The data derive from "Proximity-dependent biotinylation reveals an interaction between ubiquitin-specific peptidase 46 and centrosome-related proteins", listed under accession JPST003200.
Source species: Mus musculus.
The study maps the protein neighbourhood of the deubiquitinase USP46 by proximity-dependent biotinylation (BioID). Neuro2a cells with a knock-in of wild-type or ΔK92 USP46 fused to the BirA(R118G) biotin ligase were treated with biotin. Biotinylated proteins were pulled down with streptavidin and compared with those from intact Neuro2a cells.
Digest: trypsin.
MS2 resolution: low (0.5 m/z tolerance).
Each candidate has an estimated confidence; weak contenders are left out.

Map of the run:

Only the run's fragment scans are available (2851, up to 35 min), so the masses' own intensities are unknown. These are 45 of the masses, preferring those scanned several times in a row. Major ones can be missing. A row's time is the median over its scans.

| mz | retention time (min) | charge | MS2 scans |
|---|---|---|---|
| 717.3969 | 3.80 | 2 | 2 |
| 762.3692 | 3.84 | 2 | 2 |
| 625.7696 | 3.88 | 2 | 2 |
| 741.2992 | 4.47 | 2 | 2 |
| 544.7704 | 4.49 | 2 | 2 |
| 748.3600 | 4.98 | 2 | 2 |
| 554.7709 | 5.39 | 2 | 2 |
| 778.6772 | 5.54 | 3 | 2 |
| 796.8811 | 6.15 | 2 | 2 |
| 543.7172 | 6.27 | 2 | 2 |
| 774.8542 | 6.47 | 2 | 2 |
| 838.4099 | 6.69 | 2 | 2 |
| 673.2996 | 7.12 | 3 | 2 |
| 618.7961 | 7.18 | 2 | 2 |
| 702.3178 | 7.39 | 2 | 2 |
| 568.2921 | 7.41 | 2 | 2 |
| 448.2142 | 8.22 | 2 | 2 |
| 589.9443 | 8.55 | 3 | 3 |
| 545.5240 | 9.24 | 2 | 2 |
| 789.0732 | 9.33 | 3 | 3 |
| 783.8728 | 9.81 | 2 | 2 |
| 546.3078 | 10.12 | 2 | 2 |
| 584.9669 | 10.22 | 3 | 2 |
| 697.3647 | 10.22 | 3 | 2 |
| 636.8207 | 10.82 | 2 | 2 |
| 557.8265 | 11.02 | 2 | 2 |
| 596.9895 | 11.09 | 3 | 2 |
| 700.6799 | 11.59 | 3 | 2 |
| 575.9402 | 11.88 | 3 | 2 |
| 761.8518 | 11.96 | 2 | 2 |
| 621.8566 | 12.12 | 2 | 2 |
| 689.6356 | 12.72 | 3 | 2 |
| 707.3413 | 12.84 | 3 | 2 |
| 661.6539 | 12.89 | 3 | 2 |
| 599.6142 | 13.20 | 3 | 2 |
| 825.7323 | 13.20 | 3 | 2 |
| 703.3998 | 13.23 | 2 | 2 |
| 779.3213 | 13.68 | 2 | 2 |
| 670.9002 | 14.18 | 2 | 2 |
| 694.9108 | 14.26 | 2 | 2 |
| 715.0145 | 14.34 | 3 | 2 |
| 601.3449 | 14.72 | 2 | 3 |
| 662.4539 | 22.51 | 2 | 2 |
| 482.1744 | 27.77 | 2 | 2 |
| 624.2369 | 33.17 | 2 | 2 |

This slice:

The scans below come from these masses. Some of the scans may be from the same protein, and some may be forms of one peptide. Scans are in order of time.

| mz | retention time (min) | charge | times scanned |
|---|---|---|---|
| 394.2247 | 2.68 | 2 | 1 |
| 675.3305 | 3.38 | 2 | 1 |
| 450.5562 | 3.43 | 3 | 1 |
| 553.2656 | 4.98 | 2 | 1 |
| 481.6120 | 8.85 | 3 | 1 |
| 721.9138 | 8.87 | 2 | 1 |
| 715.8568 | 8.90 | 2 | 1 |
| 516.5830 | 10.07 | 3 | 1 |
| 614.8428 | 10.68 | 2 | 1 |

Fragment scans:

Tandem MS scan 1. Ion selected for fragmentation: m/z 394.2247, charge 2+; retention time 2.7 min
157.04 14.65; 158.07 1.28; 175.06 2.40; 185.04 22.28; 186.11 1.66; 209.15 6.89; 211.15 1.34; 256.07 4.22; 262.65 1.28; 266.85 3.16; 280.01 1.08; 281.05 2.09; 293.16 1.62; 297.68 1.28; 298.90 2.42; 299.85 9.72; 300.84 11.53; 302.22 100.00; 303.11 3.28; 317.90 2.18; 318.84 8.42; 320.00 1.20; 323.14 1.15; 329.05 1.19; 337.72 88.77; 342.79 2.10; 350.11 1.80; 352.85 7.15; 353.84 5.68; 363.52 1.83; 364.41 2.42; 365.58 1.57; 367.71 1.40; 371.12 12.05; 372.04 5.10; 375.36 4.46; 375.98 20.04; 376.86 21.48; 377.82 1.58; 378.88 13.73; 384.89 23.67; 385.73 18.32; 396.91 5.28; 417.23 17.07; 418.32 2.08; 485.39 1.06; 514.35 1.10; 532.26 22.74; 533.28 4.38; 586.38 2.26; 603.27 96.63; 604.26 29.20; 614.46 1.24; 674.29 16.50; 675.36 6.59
Matches:
1. LAADNKR | almost certain
Labelled peaks: y5(2+) = 302.22; y5 = 603.27; y6(2+) = 337.72; y5 13C = 604.26; y4 = 532.26; b2 = 185.04; y3 = 417.23; y6 = 674.29; a2 or y1-H2O = 157.04; b4 = 371.12; y6 13C = 675.36; y4 13C = 533.28; b3 = 256.07; y1 = 175.06; y3 13C = 418.32

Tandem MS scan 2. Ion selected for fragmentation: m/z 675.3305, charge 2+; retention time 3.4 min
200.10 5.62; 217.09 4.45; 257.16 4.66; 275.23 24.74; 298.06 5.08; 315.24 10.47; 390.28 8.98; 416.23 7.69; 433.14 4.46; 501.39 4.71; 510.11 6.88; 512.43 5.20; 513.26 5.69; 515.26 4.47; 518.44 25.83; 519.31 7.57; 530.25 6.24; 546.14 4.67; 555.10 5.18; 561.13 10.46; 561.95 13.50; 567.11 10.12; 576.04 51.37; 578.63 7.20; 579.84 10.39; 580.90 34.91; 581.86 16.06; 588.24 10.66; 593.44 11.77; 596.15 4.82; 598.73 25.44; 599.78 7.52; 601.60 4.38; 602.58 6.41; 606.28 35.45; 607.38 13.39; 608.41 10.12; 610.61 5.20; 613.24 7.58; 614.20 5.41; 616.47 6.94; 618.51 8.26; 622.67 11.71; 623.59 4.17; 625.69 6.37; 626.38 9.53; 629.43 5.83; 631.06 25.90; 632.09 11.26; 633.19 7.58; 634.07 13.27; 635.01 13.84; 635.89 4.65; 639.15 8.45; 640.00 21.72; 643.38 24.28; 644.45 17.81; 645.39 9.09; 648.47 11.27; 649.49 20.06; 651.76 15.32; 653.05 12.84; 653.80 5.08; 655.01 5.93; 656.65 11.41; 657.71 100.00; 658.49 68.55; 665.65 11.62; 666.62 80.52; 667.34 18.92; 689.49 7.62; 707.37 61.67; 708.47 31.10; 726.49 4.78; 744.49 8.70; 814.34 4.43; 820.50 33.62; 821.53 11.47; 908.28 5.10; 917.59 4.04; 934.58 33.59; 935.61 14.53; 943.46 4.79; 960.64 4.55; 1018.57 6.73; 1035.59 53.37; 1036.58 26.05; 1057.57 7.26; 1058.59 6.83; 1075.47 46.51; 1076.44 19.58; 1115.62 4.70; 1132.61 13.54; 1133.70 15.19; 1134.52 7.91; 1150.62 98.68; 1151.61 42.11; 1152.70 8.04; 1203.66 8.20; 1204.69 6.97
Matches:
1. AQDTNLTSEDKK | almost certain
Labelled peaks: y10 = 1150.62; precursor-H2O(2+) = 666.62; y6 = 707.37; y9 = 1035.59; y10(2+) = 576.04; b10 = 1075.47; y10 13C = 1151.61; y5 = 606.28; y7 = 820.50; y8 = 934.58; y6 13C = 708.47; y9 13C = 1036.58; y9(2+) = 518.44; y2 = 275.23; b6 = 643.38; y11(2+) = 640.00; b10 13C = 1076.44; y8 13C = 935.61; y10-H2O = 1132.61; y5 13C = 607.38; y7 13C = 821.53; b3 = 315.24; b6-NH3 = 626.38; y3 = 390.28; b7 = 744.49; b11 = 1203.66; b4 = 416.23; y6-H2O = 689.49; y4 = 519.31; b10-H2O = 1057.57; b11 13C = 1204.69; y9-NH3 = 1018.57; b5 = 530.25; b5-NH3 = 513.26; b2 = 200.10; b3-NH3 = 298.06; b9-NH3 = 943.46; b7-H2O = 726.49; y4-H2O = 501.39; y2-H2O = 257.16; b8-NH3 = 814.34; y8-NH3 = 917.59

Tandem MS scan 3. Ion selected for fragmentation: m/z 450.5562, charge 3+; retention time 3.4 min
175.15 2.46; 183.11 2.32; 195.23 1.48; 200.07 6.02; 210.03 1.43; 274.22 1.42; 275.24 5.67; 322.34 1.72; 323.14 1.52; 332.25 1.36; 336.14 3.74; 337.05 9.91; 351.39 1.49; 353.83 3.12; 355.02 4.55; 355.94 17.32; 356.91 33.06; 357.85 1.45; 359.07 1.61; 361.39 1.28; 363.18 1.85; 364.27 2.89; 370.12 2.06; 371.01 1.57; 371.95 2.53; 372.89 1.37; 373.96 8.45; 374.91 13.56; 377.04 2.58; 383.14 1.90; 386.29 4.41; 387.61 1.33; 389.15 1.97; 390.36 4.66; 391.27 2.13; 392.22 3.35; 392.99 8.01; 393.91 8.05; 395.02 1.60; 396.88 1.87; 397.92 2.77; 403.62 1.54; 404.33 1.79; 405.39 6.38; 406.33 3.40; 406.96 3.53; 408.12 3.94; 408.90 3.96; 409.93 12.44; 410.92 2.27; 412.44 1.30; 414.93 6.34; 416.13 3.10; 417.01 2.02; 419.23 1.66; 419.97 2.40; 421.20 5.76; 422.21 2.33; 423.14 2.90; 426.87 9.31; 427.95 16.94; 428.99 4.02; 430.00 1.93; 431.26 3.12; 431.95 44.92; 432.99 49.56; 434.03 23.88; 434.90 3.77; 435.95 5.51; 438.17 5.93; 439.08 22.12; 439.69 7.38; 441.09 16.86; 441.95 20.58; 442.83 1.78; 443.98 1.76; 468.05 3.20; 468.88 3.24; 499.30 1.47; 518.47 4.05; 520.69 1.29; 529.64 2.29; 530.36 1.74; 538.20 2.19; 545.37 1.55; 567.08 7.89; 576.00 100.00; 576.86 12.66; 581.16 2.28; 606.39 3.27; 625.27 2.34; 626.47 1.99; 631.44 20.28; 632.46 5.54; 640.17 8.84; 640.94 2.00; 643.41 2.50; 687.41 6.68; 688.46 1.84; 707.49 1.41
The same neutral mass as scan 2, at another charge and at about the same time. Shared peaks include that scan's b2, b6, y2, y3, y5, y10(2+) and y11(2+).
Matches:
1. AQDTNLTSEDKK | almost certain
Labelled peaks: y10(2+) = 576.00; y11(2+) = 640.17; b2 = 200.07; y2 = 275.24; y3 = 390.36; y5 = 606.39; b6 = 643.41

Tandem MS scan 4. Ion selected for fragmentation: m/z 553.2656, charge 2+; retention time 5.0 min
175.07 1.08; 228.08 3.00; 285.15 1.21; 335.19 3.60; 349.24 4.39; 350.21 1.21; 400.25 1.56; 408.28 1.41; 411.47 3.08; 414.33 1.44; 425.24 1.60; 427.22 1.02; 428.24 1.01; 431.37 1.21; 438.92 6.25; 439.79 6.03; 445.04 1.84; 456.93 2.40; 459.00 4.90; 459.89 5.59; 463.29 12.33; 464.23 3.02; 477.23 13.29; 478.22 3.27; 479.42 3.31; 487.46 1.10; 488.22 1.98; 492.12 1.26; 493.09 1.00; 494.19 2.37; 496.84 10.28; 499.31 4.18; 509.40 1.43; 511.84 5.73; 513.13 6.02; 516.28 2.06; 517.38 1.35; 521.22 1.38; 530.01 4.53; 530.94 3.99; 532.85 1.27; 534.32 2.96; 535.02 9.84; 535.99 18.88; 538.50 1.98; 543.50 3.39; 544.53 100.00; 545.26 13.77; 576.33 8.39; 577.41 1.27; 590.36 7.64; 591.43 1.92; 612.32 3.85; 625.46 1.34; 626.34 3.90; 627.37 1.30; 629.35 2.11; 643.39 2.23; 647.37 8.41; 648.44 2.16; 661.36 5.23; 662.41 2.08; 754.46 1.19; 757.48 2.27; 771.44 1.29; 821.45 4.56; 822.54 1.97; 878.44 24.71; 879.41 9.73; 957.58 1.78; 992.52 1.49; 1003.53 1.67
Matches:
1. INGC[Propionamide]AIQC[Carbamidomethyl]R | highly likely
Labelled peaks: precursor-H2O(2+) = 544.53; y7 = 878.44; y3 = 463.29; y8(2+) = 496.84; y7 13C = 879.41; y5 = 647.37; y4 = 576.33; y6 = 821.45; b6-NH3 = 626.34; y2 = 335.19; y3 13C = 464.23; b2 = 228.08; b6 = 643.39; y5 13C = 648.44; y5-H2O = 629.35; y6 13C = 822.54; b6-NH3 13C = 627.37; y4 13C = 577.41

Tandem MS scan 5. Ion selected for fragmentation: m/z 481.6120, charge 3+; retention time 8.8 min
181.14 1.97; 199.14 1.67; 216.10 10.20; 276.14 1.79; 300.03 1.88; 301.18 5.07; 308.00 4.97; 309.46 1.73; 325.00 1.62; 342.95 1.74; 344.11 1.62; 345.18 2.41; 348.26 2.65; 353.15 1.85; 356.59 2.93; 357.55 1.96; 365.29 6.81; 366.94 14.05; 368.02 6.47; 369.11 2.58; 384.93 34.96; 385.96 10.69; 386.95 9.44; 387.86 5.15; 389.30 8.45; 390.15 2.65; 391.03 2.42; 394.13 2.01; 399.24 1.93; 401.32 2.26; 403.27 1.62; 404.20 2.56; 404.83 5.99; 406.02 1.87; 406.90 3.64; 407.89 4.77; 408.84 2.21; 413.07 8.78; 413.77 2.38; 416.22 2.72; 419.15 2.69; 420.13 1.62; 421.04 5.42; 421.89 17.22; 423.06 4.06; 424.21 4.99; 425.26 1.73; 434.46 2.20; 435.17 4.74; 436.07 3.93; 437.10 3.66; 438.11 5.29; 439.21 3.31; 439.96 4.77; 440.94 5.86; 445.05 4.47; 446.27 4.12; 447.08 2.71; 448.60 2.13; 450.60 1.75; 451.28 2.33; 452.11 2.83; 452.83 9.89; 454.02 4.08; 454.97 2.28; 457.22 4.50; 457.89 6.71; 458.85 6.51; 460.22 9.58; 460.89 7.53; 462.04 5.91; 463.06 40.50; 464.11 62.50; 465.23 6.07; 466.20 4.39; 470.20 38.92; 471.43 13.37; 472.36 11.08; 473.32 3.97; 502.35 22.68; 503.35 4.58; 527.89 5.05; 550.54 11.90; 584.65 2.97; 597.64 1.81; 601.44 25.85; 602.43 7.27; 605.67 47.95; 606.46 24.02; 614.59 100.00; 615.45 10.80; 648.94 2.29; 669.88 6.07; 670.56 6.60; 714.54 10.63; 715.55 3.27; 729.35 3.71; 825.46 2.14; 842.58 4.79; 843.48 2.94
Matches:
1. SQQKEQLVLLEK | almost certain
Labelled peaks: y10(2+) = 614.59; y5 = 601.44; y4 = 502.35; b7(2+) or y7(2+) = 421.89; y9(2+) = 550.54; y6 = 714.54; b2 = 216.10; y11(3+) = 452.83; y3 = 389.30; y5 13C = 602.43; y4 13C = 503.35; b6 = 729.35; y6 13C = 715.55; y3 13C = 390.15

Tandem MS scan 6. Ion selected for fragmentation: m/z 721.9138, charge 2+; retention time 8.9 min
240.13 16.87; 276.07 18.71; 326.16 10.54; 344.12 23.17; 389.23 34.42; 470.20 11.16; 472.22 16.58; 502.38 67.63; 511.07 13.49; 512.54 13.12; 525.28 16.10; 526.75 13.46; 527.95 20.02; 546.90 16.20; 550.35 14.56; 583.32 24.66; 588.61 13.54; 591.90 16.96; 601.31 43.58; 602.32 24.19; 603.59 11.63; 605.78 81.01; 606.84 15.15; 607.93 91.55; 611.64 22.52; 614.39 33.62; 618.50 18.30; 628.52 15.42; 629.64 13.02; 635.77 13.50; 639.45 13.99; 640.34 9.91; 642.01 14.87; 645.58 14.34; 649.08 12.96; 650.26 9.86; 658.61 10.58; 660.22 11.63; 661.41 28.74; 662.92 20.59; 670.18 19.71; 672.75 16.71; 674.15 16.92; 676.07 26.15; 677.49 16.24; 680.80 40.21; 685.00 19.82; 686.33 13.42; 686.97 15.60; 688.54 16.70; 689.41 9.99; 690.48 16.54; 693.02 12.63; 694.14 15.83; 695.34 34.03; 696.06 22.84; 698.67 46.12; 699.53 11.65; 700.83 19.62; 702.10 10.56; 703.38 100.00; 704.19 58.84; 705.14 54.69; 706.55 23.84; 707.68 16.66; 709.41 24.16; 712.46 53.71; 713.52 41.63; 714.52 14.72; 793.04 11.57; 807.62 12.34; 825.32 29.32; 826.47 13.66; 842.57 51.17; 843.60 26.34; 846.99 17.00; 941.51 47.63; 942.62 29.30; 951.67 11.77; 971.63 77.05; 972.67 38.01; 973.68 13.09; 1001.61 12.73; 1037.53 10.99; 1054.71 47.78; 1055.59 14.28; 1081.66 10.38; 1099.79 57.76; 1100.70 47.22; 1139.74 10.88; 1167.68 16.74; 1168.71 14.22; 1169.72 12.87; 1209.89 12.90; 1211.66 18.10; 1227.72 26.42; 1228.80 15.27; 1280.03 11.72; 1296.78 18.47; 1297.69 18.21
Same neutral mass as scan 5, at another charge and at about the same time. Shared peaks include scan 5's y3, y4, y6, y9(2+) and y10(2+).
Matches:
1. SQQKEQLVLLEK | almost certain
Labelled peaks: y8 = 971.63; y4 = 502.38; y9 = 1099.79; y7 = 842.57; b9 = 1054.71; b8 = 941.51; y9 13C = 1100.70; b5 = 601.31; y8 13C = 972.67; y3 = 389.23; y10(2+) = 614.39; b8 13C = 942.62; y10 = 1227.72; y7 13C = 843.60; b5-H2O = 583.32; b3 = 344.12; y2 = 276.07; b11 = 1296.78; b11 13C = 1297.69; b10 = 1167.68; b4 = 472.22; y10 13C = 1228.80; y6 = 714.52; y9(2+) = 550.35; b9 13C = 1055.59; b10 13C = 1168.71; b3-H2O = 326.16; y9-H2O = 1081.66

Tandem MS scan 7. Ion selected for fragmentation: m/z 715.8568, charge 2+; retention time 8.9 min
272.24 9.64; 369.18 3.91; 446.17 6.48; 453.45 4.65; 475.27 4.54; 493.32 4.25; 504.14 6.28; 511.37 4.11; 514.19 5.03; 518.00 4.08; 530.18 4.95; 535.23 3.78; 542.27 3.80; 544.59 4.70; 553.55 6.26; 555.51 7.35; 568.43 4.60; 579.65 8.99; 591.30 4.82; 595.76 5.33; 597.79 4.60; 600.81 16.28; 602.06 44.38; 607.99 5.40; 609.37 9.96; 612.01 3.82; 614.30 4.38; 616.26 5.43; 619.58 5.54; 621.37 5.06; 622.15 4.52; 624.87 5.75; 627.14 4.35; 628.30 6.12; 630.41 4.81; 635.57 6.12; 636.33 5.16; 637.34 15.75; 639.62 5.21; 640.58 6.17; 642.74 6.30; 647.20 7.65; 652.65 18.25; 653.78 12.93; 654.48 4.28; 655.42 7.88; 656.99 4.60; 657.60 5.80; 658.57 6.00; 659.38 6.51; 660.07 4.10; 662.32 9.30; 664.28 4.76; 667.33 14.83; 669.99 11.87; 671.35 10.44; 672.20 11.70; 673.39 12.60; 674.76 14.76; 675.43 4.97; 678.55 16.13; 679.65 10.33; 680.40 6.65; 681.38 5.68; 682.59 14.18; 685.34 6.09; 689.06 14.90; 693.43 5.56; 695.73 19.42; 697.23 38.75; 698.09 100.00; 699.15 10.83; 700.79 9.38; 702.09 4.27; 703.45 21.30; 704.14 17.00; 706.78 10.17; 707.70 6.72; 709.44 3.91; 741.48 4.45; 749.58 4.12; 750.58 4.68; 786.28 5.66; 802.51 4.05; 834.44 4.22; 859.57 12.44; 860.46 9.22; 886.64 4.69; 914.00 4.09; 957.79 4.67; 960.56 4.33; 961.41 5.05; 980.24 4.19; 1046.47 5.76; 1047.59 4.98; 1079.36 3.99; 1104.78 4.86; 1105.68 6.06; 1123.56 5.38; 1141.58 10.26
Matches:
1. GGVLGSTGEGC[Carbamidomethyl]ALPR | highly likely
Labelled peaks: y14-H2O(2+) = 678.55; y6 = 673.39; y8 = 859.57; b13-H2O = 1141.58; precursor-H2O(2+) = 706.78; y12(2+) = 609.37; y2 = 272.24; b12 = 1046.47; y5 = 616.26; y9 = 960.56; y7 = 802.51

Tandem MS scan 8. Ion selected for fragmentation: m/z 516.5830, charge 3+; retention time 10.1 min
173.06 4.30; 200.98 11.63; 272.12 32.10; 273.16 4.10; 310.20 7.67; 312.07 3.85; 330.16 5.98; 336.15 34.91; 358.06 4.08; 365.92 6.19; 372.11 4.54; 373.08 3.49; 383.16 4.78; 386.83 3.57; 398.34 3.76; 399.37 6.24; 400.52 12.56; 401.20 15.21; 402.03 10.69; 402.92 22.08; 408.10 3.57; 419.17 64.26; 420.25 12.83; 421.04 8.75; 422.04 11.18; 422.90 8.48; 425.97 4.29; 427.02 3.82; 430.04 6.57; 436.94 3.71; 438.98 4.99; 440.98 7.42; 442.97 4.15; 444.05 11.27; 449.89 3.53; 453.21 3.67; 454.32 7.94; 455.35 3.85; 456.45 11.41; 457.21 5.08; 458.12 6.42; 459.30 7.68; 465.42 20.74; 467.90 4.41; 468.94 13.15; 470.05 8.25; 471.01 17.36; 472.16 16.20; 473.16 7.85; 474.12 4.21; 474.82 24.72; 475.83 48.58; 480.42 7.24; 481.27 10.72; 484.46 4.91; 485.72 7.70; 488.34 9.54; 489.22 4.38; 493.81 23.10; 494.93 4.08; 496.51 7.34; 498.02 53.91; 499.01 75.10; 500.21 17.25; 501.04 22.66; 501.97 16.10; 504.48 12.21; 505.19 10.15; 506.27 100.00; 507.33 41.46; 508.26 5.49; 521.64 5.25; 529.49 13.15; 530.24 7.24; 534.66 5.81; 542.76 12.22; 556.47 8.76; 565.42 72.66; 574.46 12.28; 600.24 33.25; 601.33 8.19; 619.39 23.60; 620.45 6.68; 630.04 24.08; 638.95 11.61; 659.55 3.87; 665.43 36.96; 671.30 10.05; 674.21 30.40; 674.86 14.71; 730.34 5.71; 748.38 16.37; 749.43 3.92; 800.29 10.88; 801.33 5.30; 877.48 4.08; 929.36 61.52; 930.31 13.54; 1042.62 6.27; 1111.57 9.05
Matches:
1. AEAEAQAEELSFPR | almost certain
Labelled peaks: y4 = 506.27; b11(2+) = 565.42; y3 = 419.17; b9 = 929.36; y4 13C = 507.33; y12-H2O(2+) = 665.43; b7(2+) = 336.15; b6 = 600.24; y2 or b3 = 272.12; y12(2+) = 674.21; y8(2+) = 474.82; y5 = 619.39; b9(2+) = 465.42; y6 = 748.38; b4 or y3-H2O = 401.20; b9 13C = 930.31; y3 13C = 420.25; b8(2+) = 400.52; y10(2+) = 574.46; b2 = 200.98; y11(2+) or b12(2+) = 638.95; b8 = 800.29; b7 = 671.30; b11-H2O(2+) = 556.47; y5(2+) = 310.20; y5 13C = 620.45; b8 13C = 801.33; b4-H2O = 383.16; a2 = 173.06; y7 = 877.48; y6 13C = 749.43

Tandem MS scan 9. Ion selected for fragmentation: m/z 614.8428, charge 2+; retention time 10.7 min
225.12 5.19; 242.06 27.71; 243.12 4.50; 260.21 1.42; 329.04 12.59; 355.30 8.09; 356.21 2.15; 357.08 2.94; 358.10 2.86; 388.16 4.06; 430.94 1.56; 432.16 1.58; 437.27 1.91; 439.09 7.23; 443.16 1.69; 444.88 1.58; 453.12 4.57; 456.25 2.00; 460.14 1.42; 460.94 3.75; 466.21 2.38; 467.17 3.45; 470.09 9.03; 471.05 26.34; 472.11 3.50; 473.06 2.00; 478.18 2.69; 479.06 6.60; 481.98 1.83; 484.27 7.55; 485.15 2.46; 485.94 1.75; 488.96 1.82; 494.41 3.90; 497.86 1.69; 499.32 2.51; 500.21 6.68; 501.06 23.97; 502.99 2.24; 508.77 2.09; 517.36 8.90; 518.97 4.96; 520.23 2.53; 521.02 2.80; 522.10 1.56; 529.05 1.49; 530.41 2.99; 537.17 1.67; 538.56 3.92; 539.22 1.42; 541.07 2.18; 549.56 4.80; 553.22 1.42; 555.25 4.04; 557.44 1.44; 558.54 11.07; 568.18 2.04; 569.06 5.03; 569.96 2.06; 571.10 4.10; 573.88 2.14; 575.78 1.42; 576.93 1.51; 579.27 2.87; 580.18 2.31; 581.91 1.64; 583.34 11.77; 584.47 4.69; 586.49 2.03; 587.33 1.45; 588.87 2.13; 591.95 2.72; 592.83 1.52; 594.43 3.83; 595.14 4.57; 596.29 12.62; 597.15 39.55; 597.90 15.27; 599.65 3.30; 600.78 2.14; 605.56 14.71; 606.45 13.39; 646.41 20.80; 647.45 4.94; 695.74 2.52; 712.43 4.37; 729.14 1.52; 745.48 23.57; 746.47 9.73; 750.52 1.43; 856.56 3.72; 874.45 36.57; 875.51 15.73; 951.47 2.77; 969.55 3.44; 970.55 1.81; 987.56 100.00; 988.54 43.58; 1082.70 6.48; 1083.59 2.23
Matches:
1. LQLEVEEQLK | almost certain
Labelled peaks: y8 = 987.56; y8 13C = 988.54; y7 = 874.45; b2 = 242.06; y6 = 745.48; y5 = 646.41; y7 13C = 875.51; b5 = 583.34; y9(2+) = 558.54; y6 13C = 746.47; y4 = 517.36; b3 = 355.30; b4 = 484.27; b9 = 1082.70; b2-NH3 = 225.12; y5 13C = 647.45; b5 13C = 584.47; b6 = 712.43; y7-H2O = 856.56; b4-NH3 = 467.17; b8-H2O = 951.47; y4-H2O = 499.32; b4 13C = 485.15; b4-H2O = 466.21; b9 13C = 1083.59; b3 13C = 356.21; a4 = 456.25; y2 = 260.21

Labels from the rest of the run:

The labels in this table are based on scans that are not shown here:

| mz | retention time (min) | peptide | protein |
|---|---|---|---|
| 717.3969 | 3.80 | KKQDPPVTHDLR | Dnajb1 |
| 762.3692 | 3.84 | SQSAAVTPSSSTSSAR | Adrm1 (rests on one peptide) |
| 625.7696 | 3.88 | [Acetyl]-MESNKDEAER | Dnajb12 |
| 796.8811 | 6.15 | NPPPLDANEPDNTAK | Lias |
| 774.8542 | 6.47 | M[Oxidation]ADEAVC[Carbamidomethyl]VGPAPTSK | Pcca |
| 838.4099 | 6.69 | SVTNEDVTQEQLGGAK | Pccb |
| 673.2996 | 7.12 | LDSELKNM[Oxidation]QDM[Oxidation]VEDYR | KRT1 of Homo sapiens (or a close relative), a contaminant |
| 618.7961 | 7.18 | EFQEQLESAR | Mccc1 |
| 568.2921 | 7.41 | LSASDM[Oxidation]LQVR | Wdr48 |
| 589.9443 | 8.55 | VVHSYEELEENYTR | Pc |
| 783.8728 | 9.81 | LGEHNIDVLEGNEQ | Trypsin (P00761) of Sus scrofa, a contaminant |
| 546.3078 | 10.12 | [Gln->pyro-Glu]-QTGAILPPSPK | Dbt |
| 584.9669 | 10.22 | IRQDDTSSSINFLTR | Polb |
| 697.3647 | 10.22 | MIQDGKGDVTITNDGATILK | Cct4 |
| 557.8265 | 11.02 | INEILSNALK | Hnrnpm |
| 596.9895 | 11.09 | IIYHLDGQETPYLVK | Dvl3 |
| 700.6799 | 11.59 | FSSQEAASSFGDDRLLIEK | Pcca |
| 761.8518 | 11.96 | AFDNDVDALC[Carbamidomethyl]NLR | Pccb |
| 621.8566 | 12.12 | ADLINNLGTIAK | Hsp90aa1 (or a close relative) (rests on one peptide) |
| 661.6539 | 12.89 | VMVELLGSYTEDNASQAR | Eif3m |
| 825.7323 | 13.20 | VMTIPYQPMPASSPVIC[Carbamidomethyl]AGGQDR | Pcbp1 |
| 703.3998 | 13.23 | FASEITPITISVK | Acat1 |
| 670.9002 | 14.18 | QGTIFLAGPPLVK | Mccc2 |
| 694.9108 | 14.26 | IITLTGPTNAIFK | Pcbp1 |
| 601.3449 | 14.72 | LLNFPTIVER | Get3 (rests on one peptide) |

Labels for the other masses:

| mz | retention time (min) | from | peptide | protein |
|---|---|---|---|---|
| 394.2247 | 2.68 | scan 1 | LAADNKR | Haus4 |
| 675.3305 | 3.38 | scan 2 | AQDTNLTSEDKK | Haus4 |
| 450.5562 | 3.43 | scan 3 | AQDTNLTSEDKK | Haus4 |
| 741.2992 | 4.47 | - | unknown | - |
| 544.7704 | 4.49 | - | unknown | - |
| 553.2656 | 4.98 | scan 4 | INGC[Propionamide]AIQC[Carbamidomethyl]R | Pc |
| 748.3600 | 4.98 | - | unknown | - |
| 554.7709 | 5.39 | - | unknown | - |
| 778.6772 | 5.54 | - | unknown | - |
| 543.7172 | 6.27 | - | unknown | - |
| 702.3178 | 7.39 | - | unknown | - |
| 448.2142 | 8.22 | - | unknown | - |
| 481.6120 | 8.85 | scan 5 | SQQKEQLVLLEK | Haus4 |
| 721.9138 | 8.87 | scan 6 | SQQKEQLVLLEK | Haus4 |
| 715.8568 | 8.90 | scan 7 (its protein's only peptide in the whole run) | GGVLGSTGEGC[Carbamidomethyl]ALPR | Ctu1 (rests on one peptide) |
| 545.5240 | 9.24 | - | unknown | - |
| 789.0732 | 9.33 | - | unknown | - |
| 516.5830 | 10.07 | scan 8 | AEAEAQAEELSFPR | Pc |
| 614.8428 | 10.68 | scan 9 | LQLEVEEQLK | Haus4 |
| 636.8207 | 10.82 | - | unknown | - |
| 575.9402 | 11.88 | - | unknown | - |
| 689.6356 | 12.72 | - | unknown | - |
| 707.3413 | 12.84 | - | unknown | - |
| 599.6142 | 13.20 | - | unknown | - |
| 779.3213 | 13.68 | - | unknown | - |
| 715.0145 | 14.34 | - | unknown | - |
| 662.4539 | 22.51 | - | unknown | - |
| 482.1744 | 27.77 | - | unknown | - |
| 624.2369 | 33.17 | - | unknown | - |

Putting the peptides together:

- Scans 1, 2, 3, 5, 6 and 9: 4 peptides of HAUS augmin-like complex subunit 4 (Haus4, Q8BFT2). These scans cover residues 99-110, 164-173, 218-229 and 346-352 of its 363 residues.
- Scans 4 and 8: 2 peptides of Pyruvate carboxylase, mitochondrial (Pc, Q05920). These scans cover residues 369-377 and 929-942 of its 1178 residues.